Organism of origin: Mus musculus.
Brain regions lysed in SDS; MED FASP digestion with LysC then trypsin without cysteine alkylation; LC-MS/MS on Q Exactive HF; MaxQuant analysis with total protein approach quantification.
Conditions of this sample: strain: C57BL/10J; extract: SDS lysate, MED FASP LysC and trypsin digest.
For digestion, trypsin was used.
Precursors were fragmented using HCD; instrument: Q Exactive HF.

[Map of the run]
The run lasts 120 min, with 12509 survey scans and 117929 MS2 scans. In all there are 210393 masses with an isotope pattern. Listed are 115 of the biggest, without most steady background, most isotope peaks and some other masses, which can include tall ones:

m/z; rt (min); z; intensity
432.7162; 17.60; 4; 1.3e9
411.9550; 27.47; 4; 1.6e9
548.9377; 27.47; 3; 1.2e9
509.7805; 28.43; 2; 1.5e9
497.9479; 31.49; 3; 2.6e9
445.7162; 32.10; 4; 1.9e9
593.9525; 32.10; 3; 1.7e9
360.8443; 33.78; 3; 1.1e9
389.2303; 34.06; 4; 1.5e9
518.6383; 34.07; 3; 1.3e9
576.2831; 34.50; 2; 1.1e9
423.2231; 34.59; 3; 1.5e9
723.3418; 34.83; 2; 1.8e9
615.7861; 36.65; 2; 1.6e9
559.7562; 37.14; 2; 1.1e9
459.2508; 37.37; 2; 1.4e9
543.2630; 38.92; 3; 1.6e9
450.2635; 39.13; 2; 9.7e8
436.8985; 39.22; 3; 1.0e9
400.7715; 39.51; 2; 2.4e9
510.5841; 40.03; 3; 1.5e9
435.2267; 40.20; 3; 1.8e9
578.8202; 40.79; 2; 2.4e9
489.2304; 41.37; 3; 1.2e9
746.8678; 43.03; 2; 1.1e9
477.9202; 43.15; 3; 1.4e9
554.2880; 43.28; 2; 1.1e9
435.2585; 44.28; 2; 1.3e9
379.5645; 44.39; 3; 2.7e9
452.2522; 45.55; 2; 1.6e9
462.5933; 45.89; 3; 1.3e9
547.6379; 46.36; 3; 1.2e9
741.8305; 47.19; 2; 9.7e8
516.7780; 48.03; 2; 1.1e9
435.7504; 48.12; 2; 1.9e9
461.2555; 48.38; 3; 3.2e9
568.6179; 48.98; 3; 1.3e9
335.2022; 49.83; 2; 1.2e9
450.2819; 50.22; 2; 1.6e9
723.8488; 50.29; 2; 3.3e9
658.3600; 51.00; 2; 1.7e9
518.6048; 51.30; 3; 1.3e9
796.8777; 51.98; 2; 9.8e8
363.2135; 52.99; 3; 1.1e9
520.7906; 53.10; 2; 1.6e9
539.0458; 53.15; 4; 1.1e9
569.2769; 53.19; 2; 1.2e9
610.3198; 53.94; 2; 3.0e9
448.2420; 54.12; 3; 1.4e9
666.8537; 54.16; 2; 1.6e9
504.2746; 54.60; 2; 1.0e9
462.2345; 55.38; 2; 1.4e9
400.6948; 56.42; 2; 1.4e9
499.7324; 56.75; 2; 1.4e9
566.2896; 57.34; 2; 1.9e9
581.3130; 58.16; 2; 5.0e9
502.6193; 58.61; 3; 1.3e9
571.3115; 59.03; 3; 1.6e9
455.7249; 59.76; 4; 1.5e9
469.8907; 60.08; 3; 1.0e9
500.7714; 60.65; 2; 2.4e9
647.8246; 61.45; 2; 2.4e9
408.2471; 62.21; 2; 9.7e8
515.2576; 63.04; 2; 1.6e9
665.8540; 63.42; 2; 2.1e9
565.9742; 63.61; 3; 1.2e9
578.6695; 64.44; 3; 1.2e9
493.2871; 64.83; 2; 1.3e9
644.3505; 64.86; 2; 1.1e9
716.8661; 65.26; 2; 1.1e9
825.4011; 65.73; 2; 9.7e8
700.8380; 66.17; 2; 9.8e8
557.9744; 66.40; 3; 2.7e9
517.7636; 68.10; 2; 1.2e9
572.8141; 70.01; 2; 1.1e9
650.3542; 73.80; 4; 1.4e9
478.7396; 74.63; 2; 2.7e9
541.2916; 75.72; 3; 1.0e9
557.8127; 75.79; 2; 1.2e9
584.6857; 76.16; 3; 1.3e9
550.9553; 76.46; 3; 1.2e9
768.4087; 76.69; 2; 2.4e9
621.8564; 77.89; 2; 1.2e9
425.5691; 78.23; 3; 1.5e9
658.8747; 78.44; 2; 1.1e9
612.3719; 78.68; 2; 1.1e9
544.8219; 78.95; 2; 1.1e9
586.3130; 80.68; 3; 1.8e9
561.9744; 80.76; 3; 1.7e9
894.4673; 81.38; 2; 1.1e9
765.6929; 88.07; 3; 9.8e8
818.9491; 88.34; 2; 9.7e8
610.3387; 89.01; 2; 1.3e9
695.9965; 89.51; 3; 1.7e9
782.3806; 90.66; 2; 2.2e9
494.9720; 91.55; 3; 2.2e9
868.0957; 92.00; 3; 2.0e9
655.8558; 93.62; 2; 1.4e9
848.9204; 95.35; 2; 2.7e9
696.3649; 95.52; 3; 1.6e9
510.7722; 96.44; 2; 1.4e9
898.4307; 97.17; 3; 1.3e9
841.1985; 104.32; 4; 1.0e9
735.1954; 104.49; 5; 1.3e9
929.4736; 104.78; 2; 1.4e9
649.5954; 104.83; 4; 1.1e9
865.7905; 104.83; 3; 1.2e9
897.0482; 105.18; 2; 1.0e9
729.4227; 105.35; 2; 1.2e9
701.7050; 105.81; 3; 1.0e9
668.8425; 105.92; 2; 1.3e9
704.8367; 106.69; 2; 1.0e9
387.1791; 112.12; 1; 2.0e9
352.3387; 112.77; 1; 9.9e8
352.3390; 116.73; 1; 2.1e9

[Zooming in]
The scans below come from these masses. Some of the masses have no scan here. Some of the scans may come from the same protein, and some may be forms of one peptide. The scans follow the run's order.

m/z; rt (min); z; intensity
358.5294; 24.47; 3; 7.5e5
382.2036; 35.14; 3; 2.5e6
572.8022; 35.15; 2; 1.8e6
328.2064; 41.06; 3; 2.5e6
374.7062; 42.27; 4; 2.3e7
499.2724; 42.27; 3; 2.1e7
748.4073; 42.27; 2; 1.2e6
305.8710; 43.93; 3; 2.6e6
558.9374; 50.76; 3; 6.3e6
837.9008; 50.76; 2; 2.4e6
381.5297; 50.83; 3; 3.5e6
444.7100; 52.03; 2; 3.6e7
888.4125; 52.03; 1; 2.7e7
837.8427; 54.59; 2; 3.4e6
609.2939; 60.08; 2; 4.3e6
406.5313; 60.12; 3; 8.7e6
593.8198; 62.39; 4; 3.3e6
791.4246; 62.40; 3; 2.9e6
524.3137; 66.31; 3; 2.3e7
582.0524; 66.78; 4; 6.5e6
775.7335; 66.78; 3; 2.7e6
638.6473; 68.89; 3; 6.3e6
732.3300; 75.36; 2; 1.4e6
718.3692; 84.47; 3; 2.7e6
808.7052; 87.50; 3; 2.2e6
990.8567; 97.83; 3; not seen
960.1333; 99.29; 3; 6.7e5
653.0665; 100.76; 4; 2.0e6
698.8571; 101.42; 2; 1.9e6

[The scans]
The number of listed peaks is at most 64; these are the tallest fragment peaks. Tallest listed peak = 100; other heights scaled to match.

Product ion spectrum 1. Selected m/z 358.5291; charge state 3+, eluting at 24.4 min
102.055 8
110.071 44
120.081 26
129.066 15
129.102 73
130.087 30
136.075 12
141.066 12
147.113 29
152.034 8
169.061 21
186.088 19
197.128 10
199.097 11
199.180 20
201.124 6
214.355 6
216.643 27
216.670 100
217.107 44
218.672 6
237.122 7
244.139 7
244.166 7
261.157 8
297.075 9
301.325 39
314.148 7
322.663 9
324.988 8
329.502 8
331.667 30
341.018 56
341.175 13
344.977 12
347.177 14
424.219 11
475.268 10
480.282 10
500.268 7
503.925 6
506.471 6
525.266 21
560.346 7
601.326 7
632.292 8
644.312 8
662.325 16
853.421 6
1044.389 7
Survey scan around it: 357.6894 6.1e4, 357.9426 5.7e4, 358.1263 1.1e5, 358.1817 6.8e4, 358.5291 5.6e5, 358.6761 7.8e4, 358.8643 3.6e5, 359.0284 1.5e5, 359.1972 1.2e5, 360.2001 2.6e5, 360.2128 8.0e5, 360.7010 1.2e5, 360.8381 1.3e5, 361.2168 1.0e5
Possible identities:
- GQLIHTYNK, probability 0.99
Explained peaks: 110.071 imm(H), 129.102 y1-H2O, 130.087 y1-NH3, 136.075 imm(Y), 147.113 y1, 169.061 b2-NH3, 186.088 b2, 261.157 y2, 322.663 y5-H2O++, 331.667 y5++, 424.219 y3, 500.268 y8-NH3++, 525.266 y4, 644.312 y5-H2O, 662.325 y5

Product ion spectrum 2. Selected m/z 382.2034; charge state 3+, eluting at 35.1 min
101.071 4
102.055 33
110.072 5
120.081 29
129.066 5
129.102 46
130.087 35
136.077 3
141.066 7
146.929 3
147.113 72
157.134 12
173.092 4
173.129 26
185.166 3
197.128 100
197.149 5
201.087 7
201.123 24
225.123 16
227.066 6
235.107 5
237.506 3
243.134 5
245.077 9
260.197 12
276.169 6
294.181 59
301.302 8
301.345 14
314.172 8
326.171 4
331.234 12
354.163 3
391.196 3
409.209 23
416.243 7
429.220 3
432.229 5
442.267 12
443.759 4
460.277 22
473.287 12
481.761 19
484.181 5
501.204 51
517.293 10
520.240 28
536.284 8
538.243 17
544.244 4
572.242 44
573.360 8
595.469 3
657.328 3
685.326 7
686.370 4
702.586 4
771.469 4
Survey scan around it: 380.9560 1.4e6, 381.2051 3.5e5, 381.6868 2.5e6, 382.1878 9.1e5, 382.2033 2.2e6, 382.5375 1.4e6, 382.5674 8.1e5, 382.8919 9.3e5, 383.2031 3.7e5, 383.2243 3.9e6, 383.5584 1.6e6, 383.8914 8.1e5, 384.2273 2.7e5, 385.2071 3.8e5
Possible identities:
- NRDDALEAIK, probability 0.99
Explained peaks: 102.055 imm(E), 129.102 y1-H2O, 130.087 y1-NH3, 136.077 b2++, 147.113 y1, 260.197 y2, 314.172 int(ALE), 331.234 y3, 429.220 y8-NH3++, 442.267 y4-H2O, 460.277 y4, 484.181 b4-NH3, 501.204 b4, 544.244 a5, 572.242 b5, 573.360 y5, 657.328 a6, 685.326 b6

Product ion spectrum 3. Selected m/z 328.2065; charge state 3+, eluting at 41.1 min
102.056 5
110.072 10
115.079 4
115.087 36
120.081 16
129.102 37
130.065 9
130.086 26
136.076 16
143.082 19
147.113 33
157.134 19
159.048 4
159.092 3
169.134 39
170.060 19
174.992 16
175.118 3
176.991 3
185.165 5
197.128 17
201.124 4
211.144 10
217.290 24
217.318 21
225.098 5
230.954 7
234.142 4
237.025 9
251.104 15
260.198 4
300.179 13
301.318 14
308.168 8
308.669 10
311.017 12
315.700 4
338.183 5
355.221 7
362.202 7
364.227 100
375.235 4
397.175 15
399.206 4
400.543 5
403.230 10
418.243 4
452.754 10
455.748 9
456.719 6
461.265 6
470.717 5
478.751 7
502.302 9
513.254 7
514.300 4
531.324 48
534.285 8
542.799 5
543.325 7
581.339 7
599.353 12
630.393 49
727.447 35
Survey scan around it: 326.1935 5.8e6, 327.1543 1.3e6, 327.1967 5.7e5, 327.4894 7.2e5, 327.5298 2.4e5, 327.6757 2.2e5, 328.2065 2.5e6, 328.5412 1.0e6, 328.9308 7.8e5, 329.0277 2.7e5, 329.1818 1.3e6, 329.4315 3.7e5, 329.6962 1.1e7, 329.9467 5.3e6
Possible identities:
- AALPVIRDK, probability 0.99
Explained peaks: 115.087 a2, 129.102 y1-H2O, 130.086 y1-NH3, 143.082 b2, 147.113 y1, 169.134 int(PV-CO), 197.128 int(PV), 211.144 int(LP), 315.700 y5++, 355.221 y6-H2O++, 364.227 y6++, 418.243 y3, 514.300 y4-NH3, 531.324 y4, 581.339 int(PVIRD), 630.393 y5, 727.447 y6

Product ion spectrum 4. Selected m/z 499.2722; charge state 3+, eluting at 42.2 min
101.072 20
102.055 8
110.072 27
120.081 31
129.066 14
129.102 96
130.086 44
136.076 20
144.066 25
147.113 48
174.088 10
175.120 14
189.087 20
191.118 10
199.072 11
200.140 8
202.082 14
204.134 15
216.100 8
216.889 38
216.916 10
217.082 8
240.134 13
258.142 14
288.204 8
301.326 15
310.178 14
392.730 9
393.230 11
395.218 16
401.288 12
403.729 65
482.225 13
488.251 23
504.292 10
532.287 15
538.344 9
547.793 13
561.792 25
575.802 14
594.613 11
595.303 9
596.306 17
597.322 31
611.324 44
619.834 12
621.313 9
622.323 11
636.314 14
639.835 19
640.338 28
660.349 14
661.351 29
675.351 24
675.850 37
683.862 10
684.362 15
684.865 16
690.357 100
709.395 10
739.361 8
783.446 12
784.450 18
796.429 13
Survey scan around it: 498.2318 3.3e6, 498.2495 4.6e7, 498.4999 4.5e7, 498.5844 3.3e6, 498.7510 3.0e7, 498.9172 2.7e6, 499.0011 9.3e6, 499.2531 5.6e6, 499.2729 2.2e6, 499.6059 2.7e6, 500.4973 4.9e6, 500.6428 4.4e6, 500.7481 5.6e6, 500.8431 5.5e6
Possible identities:
- AFRVTDERFVQK, probability 0.90
Explained peaks: 101.072 imm(Q), 102.055 imm(E), 120.081 imm(F), 129.102 y1-H2O, 130.086 y1-NH3, 147.113 y1, 191.118 a2, 258.142 y2-NH3, 395.218 y6-NH3++, 403.729 y6++, 488.251 b8++, 504.292 int(FRVT), 532.287 int(ERFV), 561.792 b9++, 611.324 b10++, 675.351 b11++, 675.850 b11++ M+1, 690.357 b6
Likely also present: AGSRYEDSNNLGTSHLLR [z=4] - 129.066 b2, 175.120 y1, 216.100 b3, 288.204 y2, 401.288 y3, 538.344 y4, 783.446 y7

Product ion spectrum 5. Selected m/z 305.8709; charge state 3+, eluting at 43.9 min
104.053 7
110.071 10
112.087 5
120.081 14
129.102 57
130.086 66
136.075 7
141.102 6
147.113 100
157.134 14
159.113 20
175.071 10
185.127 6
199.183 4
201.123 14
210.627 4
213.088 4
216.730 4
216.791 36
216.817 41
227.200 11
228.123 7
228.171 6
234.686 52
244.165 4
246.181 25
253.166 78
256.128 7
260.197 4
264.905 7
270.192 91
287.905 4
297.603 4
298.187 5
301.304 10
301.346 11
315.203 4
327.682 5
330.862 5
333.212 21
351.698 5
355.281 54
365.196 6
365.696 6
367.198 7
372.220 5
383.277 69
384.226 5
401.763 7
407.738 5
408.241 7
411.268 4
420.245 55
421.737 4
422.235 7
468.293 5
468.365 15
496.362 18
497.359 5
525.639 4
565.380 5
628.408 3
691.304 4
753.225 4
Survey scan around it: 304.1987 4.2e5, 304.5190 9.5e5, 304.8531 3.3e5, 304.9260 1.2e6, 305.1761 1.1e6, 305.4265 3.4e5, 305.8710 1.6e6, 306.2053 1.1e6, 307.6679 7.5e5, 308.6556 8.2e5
Possible identities:
- LRLLSSVK, probability 0.99
Explained peaks: 112.087 imm(R-NH3), 129.102 y1-H2O, 130.086 y1-NH3, 147.113 y1, 175.071 int(SS), 201.123 int(LS), 210.627 y4++, 228.171 y2-H2O, 246.181 y2, 253.166 b2-NH3, 270.192 b2, 315.203 y3-H2O, 333.212 y3, 355.281 a3, 383.277 b3, 401.763 y7++, 420.245 y4, 468.365 a4, 496.362 b4, 565.380 b5-H2O, 628.408 y6-H2O

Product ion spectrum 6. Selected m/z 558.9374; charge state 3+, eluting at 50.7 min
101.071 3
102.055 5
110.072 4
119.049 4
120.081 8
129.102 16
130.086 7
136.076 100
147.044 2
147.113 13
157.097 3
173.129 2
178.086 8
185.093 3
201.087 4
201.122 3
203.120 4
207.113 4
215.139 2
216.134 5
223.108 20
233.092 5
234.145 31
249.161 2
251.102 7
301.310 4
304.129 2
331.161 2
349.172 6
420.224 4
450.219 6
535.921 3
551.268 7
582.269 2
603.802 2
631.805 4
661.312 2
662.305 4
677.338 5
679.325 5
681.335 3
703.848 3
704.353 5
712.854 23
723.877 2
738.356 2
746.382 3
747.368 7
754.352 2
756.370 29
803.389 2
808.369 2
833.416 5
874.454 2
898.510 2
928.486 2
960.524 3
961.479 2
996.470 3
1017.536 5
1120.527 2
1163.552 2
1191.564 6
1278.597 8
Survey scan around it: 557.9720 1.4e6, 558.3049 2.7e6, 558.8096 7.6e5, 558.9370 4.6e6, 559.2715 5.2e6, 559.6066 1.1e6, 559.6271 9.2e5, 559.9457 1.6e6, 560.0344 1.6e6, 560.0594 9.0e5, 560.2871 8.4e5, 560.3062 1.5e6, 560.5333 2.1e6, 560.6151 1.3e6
Possible identities:
- YSAFRELEQTTDSK, probability 0.99
Explained peaks: 101.071 imm(Q), 102.055 imm(E), 120.081 imm(F), 129.102 y1-H2O, 130.086 y1-NH3, 136.076 imm(Y), 147.113 y1, 216.134 y2-H2O, 223.108 a2, 233.092 b2-H2O, 234.145 y2, 251.102 b2, 304.129 b3-H2O, 331.161 y3-H2O, 349.172 y3, 450.219 y4, 551.268 y5, 603.802 y10++, 661.312 y6-H2O, 662.305 y6-NH3, 677.338 y11++, 679.325 y6, 703.848 y12-H2O++, 712.854 y12++, 747.368 y13-H2O++, 754.352 b6, 756.370 y13++, 808.369 y7, 996.470 b8

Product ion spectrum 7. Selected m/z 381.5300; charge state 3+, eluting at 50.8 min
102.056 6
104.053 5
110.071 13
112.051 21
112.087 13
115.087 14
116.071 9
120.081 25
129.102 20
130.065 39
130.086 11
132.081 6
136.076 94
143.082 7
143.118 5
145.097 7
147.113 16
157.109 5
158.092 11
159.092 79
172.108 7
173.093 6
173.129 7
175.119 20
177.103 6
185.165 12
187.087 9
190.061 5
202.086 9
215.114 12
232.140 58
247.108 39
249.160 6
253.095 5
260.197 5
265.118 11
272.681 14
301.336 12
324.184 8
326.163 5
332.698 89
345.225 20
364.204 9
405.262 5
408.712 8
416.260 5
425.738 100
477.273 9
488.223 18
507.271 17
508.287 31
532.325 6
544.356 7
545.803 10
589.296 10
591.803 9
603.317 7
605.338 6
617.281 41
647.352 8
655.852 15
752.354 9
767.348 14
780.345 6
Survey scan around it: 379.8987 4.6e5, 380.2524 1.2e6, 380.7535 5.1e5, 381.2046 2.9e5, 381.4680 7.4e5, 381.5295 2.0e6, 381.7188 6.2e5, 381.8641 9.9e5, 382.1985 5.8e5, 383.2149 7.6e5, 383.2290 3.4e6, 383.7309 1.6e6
Possible identities:
- EYWRYIGR, probability 0.99
Explained peaks: 102.056 a1, 112.087 imm(R-NH3), 136.076 imm(Y), 157.109 y1-H2O, 158.092 y1-NH3, 159.092 imm(W), 175.119 y1, 215.114 y2-NH3, 232.140 y2, 265.118 a2, 324.184 y5-NH3++, 332.698 y5++, 345.225 y3, 425.738 y6++, 507.271 y7++, 508.287 y4, 617.281 b4-H2O, 780.345 b5-H2O

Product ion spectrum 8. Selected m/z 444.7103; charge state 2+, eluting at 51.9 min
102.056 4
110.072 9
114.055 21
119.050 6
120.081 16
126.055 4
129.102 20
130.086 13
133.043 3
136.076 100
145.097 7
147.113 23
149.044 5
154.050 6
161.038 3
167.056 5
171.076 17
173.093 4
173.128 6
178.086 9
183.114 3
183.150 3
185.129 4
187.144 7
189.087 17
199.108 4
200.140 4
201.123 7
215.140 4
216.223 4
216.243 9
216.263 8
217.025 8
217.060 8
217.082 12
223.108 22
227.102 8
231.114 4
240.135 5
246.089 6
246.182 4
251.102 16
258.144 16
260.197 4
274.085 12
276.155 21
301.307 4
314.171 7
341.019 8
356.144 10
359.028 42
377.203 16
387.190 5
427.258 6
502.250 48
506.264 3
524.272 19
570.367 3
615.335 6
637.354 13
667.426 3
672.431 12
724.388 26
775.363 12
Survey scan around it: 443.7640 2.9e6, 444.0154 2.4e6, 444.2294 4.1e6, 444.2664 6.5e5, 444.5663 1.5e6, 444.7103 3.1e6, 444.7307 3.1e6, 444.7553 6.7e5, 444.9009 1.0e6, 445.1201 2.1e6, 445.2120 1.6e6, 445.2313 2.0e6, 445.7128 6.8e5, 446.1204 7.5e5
Possible identities:
- [+42.0106]-AGCIPEEK, probability 0.99
Explained peaks: 102.056 imm(E), 114.055 b1, 129.102 y1-H2O, 130.086 y1-NH3, 147.113 y1, 171.076 b2, 246.089 a3, 258.144 y2-H2O, 274.085 b3, 276.155 y2, 356.144 int(PEE), 387.190 y3-H2O, 502.250 y4, 615.335 y5, 775.363 y7
Likely also present: YSIFTEK [z=2] - 251.102 b2, 377.203 y3, 524.272 y4, 637.354 y5, 724.388 y6

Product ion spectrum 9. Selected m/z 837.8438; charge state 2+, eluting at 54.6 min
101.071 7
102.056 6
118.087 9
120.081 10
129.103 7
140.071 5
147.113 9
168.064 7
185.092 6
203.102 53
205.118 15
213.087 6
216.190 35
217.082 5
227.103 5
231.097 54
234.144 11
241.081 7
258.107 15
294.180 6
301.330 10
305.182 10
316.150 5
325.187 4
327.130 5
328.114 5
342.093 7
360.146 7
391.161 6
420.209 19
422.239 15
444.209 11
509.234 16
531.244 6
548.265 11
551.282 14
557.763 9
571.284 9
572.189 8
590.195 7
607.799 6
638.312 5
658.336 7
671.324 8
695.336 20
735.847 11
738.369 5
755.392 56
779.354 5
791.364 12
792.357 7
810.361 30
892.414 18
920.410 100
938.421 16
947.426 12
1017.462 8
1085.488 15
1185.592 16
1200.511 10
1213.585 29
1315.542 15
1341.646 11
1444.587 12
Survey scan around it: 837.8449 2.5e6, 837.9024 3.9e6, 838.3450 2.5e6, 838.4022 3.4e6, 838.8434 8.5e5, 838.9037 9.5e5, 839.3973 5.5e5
Possible identities:
- TEEDDFQDFQDASK, probability 0.99
Explained peaks: 101.071 imm(Q), 102.056 imm(E), 120.081 imm(F), 129.103 y1-H2O, 147.113 y1, 203.102 a2, 213.087 b2-H2O, 231.097 b2, 234.144 y2, 305.182 y3, 391.161 int(DFQ), 420.209 y4, 531.244 y5-NH3, 548.265 y5, 572.189 b5-H2O, 590.195 b5, 695.336 y6, 792.357 y7-H2O, 810.361 y7, 920.410 y8-H2O, 938.421 y8, 1085.488 y9, 1200.511 y10, 1315.542 y11, 1444.587 y12

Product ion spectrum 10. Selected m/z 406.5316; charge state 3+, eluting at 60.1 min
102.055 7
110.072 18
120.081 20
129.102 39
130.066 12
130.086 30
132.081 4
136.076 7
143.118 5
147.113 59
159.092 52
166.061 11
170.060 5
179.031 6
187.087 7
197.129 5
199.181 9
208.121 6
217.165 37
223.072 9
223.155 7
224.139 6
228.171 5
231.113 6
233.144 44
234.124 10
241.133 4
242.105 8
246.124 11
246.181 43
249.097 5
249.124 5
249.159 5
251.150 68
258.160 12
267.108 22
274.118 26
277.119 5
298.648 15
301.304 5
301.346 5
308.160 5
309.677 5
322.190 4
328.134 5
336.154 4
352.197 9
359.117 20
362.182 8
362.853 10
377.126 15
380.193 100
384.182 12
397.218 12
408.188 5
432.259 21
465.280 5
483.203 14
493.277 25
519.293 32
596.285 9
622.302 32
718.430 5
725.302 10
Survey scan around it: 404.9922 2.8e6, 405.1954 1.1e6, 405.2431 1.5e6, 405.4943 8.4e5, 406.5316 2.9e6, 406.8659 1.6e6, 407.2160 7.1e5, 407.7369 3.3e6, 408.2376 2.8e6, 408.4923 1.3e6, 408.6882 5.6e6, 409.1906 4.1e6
Possible identities:
- LHEICCSWVK, probability 0.99
Explained peaks: 102.055 imm(E), 110.072 imm(H), 129.102 y1-H2O, 130.086 y1-NH3, 147.113 y1, 159.092 imm(W), 208.121 y3-NH3++, 223.155 a2, 228.171 y2-H2O, 246.124 int(SW-CO), 246.181 y2, 249.097 int(HE-H2O), 251.150 b2, 267.108 int(HE), 274.118 int(SW), 298.648 b5++, 352.197 a3, 359.117 int(CSW-H2O), 362.182 b3-H2O, 377.126 int(CSW), 380.193 b3, 432.259 y3, 465.280 a4, 483.203 int(HEIC), 493.277 b4, 519.293 y4, 596.285 b5, 622.302 y5

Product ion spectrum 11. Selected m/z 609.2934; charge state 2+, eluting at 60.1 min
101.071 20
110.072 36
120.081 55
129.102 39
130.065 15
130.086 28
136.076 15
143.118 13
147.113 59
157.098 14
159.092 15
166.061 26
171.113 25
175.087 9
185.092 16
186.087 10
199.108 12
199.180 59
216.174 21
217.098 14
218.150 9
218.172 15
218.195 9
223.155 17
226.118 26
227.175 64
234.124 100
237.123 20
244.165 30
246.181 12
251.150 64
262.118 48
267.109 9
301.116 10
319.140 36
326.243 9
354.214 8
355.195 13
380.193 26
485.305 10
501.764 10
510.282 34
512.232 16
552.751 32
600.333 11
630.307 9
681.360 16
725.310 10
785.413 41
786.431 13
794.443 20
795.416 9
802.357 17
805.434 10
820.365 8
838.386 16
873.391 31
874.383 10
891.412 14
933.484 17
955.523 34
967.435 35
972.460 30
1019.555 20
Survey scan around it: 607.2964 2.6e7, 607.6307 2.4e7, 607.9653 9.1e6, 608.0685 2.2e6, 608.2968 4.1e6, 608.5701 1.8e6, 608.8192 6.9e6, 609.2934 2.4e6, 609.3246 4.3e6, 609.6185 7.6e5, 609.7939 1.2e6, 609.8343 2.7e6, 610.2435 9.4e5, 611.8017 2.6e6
Same neutral mass as scan 10, in a different charge state and at about the same time. The peaks in common include that scan's b2, b3, y1 and y2.
Possible identities:
- LHEICCSWVK, probability 0.99
Explained peaks: 110.072 imm(H), 129.102 y1-H2O, 130.086 y1-NH3, 147.113 y1, 159.092 imm(W), 223.155 a2, 246.181 y2, 251.150 b2, 380.193 b3, 552.751 y9++, 725.310 y6, 838.386 y7, 967.435 y8

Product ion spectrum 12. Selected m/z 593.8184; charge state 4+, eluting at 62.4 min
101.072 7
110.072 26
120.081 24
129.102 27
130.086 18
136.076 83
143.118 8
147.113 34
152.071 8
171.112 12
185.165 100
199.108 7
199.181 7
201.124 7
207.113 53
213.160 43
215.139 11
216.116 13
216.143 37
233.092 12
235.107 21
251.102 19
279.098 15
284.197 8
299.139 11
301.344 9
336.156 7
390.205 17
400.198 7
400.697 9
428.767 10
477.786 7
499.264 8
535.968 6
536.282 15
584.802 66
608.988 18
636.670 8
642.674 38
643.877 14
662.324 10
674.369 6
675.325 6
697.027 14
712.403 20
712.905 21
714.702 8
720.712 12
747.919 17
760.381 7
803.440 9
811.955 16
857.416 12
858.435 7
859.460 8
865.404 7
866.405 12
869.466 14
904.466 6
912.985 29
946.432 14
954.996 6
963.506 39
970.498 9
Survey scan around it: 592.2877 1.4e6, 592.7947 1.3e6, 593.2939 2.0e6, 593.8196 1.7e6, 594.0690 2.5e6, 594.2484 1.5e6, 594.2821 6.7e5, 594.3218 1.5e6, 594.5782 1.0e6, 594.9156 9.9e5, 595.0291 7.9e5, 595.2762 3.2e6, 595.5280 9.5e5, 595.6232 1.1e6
Possible identities:
- LVAYTSDQAHSSVERAGLIGGIK, probability 0.99
Explained peaks: 101.072 imm(Q), 110.072 imm(H), 129.102 y1-H2O, 130.086 y1-NH3, 136.076 imm(Y), 143.118 int(VA-CO), 147.113 y1, 171.112 int(VA), 185.165 a2, 207.113 int(AY-CO), 213.160 b2, 235.107 int(AY), 284.197 b3, 336.156 int(AYT), 608.988 y18+++, 642.674 y19+++, 643.877 y13++, 697.027 y20+++, 712.403 y14++, 712.905 y14++ M+1, 720.712 y21+++, 747.919 y15++, 803.440 y16-NH3++, 811.955 y16++, 869.466 y17++, 904.466 y18-NH3++, 912.985 y18++, 954.996 y19-NH3++, 963.506 y19++

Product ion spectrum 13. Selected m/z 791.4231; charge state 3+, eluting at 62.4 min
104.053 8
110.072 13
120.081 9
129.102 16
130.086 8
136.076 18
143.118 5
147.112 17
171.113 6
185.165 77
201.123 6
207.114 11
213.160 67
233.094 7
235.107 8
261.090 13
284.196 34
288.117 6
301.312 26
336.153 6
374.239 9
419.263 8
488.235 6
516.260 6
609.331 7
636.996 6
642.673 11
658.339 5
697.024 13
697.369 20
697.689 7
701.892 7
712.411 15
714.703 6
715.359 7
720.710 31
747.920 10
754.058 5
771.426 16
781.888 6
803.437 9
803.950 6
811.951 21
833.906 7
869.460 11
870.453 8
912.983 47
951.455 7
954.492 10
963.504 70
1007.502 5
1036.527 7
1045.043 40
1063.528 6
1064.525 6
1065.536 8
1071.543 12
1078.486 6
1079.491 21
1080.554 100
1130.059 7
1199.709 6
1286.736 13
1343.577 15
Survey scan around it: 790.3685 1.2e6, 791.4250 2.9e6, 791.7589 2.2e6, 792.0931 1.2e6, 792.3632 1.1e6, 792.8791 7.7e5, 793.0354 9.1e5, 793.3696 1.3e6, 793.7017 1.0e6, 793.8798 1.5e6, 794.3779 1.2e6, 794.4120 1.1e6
Same neutral mass as scan 12, at another charge and at about the same time. Recurring here: scan 12's y14++, y15++, y16++, y17++, y18++, y19++, y20+++ and y21+++.
Possible identities:
- LVAYTSDQAHSSVERAGLIGGIK, probability 0.99
Explained peaks: 110.072 imm(H), 129.102 y1-H2O, 130.086 y1-NH3, 136.076 imm(Y), 143.118 int(VA-CO), 147.112 y1, 171.113 int(VA), 185.165 a2, 207.114 int(AY-CO), 213.160 b2, 235.107 int(AY), 284.196 b3, 336.153 int(AYT), 374.239 y4, 697.024 y20+++, 712.411 y14++, 720.710 y21+++, 747.920 y15++, 803.437 y16-NH3++, 811.951 y16++, 869.460 y17++, 912.983 y18++, 954.492 y19-H2O++, 963.504 y19++, 1036.527 y20-NH3++, 1045.043 y20++, 1071.543 y21-H2O++, 1080.554 y21++, 1199.709 y12, 1286.736 y13

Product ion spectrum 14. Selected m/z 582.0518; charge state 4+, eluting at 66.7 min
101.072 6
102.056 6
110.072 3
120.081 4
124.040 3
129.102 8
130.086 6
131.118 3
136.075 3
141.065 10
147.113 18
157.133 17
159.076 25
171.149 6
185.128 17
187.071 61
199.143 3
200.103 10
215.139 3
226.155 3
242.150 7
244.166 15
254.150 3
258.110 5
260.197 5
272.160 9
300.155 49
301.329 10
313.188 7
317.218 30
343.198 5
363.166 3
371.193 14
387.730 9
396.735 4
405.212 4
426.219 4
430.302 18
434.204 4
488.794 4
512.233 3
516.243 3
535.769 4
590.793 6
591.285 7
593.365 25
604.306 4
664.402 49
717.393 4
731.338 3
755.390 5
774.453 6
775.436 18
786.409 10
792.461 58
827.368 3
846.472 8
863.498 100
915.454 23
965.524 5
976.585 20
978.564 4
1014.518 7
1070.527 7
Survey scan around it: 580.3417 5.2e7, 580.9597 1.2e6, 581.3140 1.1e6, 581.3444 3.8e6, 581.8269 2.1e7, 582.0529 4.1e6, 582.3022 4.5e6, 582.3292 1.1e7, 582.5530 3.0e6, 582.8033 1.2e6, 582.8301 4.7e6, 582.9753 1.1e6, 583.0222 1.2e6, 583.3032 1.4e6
Possible identities:
- ALARATSDEVLQSDLSAHCIPK, probability 0.90
Explained peaks: 101.072 imm(Q), 102.056 imm(E), 110.072 imm(H), 129.102 y1-H2O, 130.086 y1-NH3, 147.113 y1, 157.133 a2, 185.128 b2, 226.155 y2-H2O, 244.166 y2, 535.769 y10++, 590.793 y11-H2O++, 591.285 y11-NH3++, 755.390 y7, 786.409 b8, 915.454 b9, 1014.518 b10, 1070.527 y10

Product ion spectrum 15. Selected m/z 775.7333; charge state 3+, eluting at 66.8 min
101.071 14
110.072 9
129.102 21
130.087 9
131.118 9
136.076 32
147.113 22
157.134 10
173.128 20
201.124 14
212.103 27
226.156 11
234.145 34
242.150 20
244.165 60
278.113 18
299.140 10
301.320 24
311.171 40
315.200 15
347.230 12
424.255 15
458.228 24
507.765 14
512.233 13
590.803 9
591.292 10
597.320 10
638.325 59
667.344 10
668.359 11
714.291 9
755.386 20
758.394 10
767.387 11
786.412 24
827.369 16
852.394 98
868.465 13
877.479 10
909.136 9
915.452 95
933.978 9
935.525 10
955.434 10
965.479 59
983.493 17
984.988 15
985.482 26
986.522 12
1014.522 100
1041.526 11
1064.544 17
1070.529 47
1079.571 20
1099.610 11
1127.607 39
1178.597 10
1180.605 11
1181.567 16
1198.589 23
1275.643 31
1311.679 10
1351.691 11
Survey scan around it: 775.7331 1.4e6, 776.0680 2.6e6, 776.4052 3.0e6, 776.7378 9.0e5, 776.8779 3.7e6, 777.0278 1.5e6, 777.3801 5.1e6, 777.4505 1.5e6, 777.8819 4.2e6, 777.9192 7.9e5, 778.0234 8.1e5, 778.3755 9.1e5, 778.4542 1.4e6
The same neutral mass as scan 14, in a different charge state and at about the same time. Shared peaks include that scan's b8, b9, b10, y1, y2, y7 and y10.
Possible identities:
- ALARATSDEVLQSDLSAHCIPK, probability 0.99
Explained peaks: 101.071 imm(Q), 110.072 imm(H), 129.102 y1-H2O, 130.087 y1-NH3, 147.113 y1, 157.134 a2, 173.128 int(LS-CO), 201.124 int(LS), 226.156 y2-H2O, 242.150 int(LQ), 244.165 y2, 458.228 b9++, 507.765 b10++, 591.292 y11-NH3++, 597.320 y5, 668.359 y6, 755.386 y7, 786.412 b8, 868.465 y8, 915.452 b9, 965.479 y9-H2O, 983.493 y9, 986.522 a10, 1014.522 b10, 1041.526 b20++, 1070.529 y10, 1099.610 a11, 1127.607 b11, 1181.567 y11-NH3, 1198.589 y11, 1311.679 y12

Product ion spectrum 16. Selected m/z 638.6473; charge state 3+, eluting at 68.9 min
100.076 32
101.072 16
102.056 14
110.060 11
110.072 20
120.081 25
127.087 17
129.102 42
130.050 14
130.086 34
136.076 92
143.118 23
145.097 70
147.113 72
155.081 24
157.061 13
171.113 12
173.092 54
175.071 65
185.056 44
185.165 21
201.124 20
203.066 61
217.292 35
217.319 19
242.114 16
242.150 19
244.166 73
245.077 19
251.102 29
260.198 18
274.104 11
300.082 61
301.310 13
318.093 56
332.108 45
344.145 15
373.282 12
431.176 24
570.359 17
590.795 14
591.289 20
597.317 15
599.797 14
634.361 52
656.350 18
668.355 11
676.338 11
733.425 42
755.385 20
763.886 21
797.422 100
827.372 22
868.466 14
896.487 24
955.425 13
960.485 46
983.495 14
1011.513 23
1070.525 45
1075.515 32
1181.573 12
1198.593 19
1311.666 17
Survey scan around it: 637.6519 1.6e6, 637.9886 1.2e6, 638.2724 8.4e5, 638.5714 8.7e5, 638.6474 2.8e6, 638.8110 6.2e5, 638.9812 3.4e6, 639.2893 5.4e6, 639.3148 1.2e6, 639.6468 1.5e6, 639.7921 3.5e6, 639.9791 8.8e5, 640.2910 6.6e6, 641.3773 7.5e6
Compared with scan 15, this peptide measures about 411.26 Da lighter. Shared peaks include that scan's y5, y6, y7, y8, y9, y10, y11 and y12.
Possible identities:
- ATSDEVLQSDLSAHCIPK, probability 0.99
Explained peaks: 101.072 imm(Q), 102.056 imm(E), 110.072 imm(H), 129.102 y1-H2O, 130.086 y1-NH3, 145.097 a2, 147.113 y1, 155.081 b2-H2O, 173.092 b2, 242.114 b3-H2O, 244.166 y2, 332.108 int(SDE), 344.145 int(DEV), 431.176 int(SDEV), 590.795 y11-H2O++, 591.289 y11-NH3++, 597.317 y5, 599.797 y11++, 668.355 y6, 755.385 y7, 827.372 b8-NH3, 868.466 y8, 983.495 y9, 1070.525 y10, 1181.573 y11-NH3, 1198.593 y11, 1311.666 y12
Likely also present: DSDYYNM[+15.9949]LLK [z=2] - 203.066 b2, 260.198 y2, 318.093 b3, 373.282 y3, 634.361 y5, 797.422 y6, 960.485 y7, 1075.515 y8

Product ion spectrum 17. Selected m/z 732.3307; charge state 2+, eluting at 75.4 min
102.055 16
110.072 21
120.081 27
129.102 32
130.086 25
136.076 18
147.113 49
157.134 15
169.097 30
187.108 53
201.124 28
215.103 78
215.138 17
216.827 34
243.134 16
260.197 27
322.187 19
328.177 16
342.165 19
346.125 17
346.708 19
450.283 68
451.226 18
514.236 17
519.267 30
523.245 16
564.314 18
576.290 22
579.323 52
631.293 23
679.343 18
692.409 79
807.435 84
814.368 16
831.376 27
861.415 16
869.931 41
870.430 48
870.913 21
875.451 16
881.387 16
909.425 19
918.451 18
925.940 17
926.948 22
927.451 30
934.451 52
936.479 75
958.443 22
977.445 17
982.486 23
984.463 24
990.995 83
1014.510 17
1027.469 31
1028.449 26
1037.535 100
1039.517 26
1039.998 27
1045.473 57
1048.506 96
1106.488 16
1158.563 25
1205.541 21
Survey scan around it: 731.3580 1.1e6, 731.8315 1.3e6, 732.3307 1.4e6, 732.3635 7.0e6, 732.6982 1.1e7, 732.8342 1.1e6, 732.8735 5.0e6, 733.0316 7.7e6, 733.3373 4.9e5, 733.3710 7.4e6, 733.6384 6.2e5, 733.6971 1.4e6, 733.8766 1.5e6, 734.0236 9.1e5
Possible identities: no peptide assigned
Some peaks fit a peptide that may have been co-isolated: ALEHFTDLYDIK [z=2] - 147.113 y1, 260.197 y2, 451.226 b4, 814.368 b7, 927.451 b8, 1014.510 y8, 1205.541 b10

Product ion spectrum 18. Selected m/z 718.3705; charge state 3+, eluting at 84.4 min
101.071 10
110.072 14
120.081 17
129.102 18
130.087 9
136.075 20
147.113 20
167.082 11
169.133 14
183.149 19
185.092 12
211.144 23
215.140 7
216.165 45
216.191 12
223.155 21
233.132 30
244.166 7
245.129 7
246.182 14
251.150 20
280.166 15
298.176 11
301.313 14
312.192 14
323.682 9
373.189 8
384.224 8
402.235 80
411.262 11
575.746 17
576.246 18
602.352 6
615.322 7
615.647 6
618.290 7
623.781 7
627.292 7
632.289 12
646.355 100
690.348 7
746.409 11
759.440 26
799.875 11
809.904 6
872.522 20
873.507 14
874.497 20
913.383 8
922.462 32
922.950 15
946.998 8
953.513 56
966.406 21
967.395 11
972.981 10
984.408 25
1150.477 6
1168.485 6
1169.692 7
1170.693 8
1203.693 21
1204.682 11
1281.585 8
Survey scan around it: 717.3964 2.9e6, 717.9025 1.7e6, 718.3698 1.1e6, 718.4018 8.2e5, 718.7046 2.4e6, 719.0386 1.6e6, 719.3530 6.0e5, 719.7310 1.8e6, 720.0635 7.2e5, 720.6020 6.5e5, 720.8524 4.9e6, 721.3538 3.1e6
Possible identities:
- TSNSQHGNSAPSLLIPFPGTK, probability 0.90
Explained peaks: 101.071 imm(Q), 110.072 imm(H), 120.081 imm(F), 129.102 y1-H2O, 130.087 y1-NH3, 147.113 y1, 167.082 int(PS-H2O), 183.149 int(IP-CO), 185.092 int(PS), 211.144 int(IP), 245.129 int(PF), 280.166 int(PSL-H2O), 298.176 int(PSL), 323.682 y6++, 384.224 y4-H2O, 402.235 y4, 411.262 int(PSLL), 575.746 b12-H2O++, 576.246 b12-H2O++ M+1, 632.289 b13-H2O++, 646.355 y6, 759.440 y7, 872.522 y8, 913.383 b9, 966.406 b10-H2O, 967.395 b10-NH3, 984.408 b10, 1150.477 b12-H2O, 1169.692 y11, 1170.693 y11 M+1, 1281.585 b13

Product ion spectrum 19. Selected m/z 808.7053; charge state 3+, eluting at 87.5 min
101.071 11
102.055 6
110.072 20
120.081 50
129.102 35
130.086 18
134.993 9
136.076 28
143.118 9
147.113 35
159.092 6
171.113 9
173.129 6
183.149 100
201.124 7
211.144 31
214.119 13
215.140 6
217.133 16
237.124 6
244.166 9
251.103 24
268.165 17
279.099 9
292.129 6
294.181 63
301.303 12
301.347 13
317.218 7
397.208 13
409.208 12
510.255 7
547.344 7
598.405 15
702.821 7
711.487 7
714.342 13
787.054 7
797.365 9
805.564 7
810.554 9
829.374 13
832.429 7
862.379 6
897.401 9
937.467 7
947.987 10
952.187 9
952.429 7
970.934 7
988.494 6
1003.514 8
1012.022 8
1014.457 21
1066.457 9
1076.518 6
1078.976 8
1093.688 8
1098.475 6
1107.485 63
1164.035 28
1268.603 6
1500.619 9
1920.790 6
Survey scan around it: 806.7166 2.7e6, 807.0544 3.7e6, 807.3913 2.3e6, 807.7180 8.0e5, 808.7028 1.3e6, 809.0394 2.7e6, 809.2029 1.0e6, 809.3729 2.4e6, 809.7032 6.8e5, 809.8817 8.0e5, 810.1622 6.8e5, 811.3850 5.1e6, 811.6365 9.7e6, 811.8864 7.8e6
Possible identities:
- PLGESFAEFRSTGTDDGFTDFK, probability 0.99
Explained peaks: 102.055 imm(E), 120.081 imm(F), 129.102 y1-H2O, 130.086 y1-NH3, 143.118 int(LG-CO), 147.113 y1, 171.113 int(LG), 183.149 a2, 211.144 b2, 268.165 b3, 294.181 y2, 397.208 b4, 409.208 y3, 510.255 y4, 714.342 y6, 797.365 y14++, 829.374 y7, 897.401 y16++, 970.934 y17++, 1014.457 y18++, 1078.976 y19++, 1098.475 y20-H2O++, 1107.485 y20++, 1164.035 y21++

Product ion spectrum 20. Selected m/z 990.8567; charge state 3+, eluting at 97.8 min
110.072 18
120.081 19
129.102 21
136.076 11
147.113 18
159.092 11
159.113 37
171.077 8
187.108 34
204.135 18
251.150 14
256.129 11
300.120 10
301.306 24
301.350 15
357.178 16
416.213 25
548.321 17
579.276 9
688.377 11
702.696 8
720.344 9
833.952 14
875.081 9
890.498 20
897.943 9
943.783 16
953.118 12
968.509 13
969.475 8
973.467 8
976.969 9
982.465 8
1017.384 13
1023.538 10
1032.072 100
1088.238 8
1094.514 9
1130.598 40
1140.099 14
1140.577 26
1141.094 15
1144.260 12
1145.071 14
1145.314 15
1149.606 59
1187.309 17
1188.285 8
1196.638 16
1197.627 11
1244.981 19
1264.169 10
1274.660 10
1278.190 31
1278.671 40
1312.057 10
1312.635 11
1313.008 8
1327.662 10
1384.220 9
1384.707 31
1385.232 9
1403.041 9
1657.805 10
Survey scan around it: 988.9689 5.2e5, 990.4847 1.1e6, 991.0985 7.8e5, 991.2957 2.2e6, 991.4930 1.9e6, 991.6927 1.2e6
Possible identities:
- LFYVPQRPYMTLGTLRDQVIYPDGK, probability 0.60
- anything else, probability 0.40
Explained peaks: 120.081 imm(F), 129.102 y1-H2O, 136.076 imm(Y), 147.113 y1, 187.108 y2-NH3, 204.135 y2, 416.213 y4, 579.276 y5, 1140.099 b19++, 1196.638 b20++, 1278.190 b21++, 1384.220 b23++

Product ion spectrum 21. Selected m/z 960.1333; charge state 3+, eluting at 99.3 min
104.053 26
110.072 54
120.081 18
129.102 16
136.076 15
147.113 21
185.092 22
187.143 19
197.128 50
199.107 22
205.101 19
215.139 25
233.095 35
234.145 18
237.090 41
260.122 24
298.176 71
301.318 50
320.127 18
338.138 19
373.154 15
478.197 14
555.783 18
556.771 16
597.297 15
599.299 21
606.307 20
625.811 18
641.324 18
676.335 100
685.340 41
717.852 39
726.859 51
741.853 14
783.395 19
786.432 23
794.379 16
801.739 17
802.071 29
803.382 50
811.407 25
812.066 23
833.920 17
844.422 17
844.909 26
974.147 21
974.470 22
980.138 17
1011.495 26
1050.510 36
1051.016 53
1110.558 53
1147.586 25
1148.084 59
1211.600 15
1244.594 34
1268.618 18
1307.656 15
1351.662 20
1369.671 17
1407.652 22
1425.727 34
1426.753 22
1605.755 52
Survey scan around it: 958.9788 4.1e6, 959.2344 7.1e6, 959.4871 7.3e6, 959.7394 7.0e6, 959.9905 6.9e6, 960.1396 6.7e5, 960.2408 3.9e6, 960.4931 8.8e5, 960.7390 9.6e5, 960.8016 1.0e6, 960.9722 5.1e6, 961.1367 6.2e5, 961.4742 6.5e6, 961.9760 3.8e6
Possible identities: no peptide assigned

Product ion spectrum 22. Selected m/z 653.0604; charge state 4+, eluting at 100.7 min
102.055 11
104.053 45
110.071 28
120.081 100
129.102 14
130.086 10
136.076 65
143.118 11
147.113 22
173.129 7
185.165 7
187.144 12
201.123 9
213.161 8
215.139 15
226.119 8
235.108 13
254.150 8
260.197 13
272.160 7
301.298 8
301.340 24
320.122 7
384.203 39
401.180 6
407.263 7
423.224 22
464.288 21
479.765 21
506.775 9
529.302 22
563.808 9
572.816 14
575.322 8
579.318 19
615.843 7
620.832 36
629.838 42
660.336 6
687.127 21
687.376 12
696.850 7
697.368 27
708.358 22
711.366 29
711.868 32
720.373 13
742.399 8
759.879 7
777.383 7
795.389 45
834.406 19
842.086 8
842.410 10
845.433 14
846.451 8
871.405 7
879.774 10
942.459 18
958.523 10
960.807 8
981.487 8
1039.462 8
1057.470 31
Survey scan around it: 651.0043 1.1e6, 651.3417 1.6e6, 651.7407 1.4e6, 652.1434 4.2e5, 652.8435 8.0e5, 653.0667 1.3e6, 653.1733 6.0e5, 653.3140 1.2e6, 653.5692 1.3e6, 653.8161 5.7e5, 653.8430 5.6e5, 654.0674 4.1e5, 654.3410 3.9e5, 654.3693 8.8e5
Possible identities:
- VFHPNIHIVSNYMDFSEDGFLK, probability 0.90
Explained peaks: 102.055 imm(E), 104.053 imm(M), 110.071 imm(H), 120.081 imm(F), 129.102 y1-H2O, 130.086 y1-NH3, 136.076 imm(Y), 147.113 y1, 185.165 int(IV-CO), 213.161 int(IV), 235.108 int(FS), 260.197 y2, 320.122 int(DGF), 384.203 b3, 407.263 y3, 423.224 b7++, 464.288 y4, 479.765 b8++, 529.302 b9++, 563.808 b10-H2O++, 572.816 b10++, 579.318 y5, 620.832 b11-H2O++, 629.838 b11++, 708.358 y6, 711.366 b12++, 711.868 b12++ M+1, 777.383 y7-H2O, 795.389 y7, 834.406 b14++, 845.433 b7, 942.459 y8, 958.523 b8, 1039.462 y9-H2O, 1057.470 y9

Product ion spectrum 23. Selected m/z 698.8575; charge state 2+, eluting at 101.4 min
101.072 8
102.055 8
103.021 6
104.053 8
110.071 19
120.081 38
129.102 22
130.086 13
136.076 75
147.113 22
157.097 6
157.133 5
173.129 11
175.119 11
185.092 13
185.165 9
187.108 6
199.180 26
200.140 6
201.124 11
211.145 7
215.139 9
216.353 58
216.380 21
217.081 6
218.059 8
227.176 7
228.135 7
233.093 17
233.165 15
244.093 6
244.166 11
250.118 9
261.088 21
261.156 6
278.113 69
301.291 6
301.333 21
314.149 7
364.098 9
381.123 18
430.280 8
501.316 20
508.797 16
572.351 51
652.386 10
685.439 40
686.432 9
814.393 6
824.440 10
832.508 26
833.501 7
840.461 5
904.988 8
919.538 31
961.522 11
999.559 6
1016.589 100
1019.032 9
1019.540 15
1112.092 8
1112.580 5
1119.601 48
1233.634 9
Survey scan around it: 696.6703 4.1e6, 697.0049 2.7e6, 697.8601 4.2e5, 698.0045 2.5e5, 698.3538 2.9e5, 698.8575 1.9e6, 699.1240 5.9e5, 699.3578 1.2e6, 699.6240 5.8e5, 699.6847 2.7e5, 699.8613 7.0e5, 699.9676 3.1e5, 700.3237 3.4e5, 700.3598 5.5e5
Possible identities:
- YNCPSFLAAALAR, probability 0.99
Explained peaks: 120.081 imm(F), 136.076 imm(Y), 157.097 int(PS-CO), 175.119 y1, 185.092 int(PS), 218.059 int(NC), 250.118 a2, 261.088 b2-NH3, 278.113 b2, 364.098 b3-NH3, 381.123 b3, 430.280 y4, 501.316 y5, 508.797 y10++, 572.351 y6, 685.439 y7, 832.508 y8, 919.538 y9, 999.559 y10-NH3, 1016.589 y10, 1119.601 y11, 1233.634 y12

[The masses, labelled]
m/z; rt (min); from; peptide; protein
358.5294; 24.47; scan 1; GQLIHTYNK; Nt5c3b
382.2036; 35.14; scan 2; NRDDALEAIK; Synrg
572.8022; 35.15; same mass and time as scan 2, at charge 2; NRDDALEAIK; Synrg
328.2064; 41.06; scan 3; AALPVIRDK; Synrg
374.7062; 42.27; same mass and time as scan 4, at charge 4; AFRVTDERFVQK; Ppm1e
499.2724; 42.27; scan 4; AFRVTDERFVQK; Ppm1e
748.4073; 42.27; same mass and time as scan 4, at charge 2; AFRVTDERFVQK; Ppm1e
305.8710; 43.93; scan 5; LRLLSSVK; Synrg
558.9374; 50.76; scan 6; YSAFRELEQTTDSK; Synrg
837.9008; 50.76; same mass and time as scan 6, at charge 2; YSAFRELEQTTDSK; Synrg
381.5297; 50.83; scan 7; EYWRYIGR; Fnta
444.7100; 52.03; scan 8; [+42.0106]-AGCIPEEK; Ppm1e
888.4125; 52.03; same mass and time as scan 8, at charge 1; [+42.0106]-AGCIPEEK; Ppm1e
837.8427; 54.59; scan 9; TEEDDFQDFQDASK; Synrg
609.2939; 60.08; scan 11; LHEICCSWVK; Ppm1e
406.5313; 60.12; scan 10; LHEICCSWVK; Ppm1e
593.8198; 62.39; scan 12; LVAYTSDQAHSSVERAGLIGGIK; Ddc
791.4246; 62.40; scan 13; LVAYTSDQAHSSVERAGLIGGIK; Ddc
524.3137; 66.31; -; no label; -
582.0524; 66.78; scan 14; ALARATSDEVLQSDLSAHCIPK; Ppm1e
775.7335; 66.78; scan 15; ALARATSDEVLQSDLSAHCIPK; Ppm1e
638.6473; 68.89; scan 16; ATSDEVLQSDLSAHCIPK; Ppm1e
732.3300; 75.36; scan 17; no label; -
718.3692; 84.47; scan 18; TSNSQHGNSAPSLLIPFPGTK; Synrg
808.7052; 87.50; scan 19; PLGESFAEFRSTGTDDGFTDFK; Synrg
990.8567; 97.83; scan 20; LFYVPQRPYMTLGTLRDQVIYPDGK (uncertain); Abcd3, if the peptide is right
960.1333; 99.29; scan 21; no label; -
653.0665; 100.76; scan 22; VFHPNIHIVSNYMDFSEDGFLK; Nt5c3b
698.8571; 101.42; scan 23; YNCPSFLAAALAR; Ppm1e

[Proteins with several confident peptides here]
- Scans 1 and 22: 2 peptides of 7-methylguanosine phosphate-specific 5'-nucleotidase (Nt5c3b, Q3UFY7). These scans cover residues 172-193 and 197-205 of its 300 residues.
- Scans 2, 3, 5, 6, 9, 18 and 19: 7 peptides of Synergin gamma (Synrg, Q5SV85). These scans cover residues 148-155, 162-171, 451-464, 484-504, 535-570 and 1097-1105 of its 1306 residues.
- Scans 4, 8, 10, 11, 14, 15, 16 and 23: 6 peptides of Protein phosphatase 1E (Ppm1e, Q80TL0). These scans cover residues 2-9, 152-182, 206-215 and 306-317 of its 749 residues.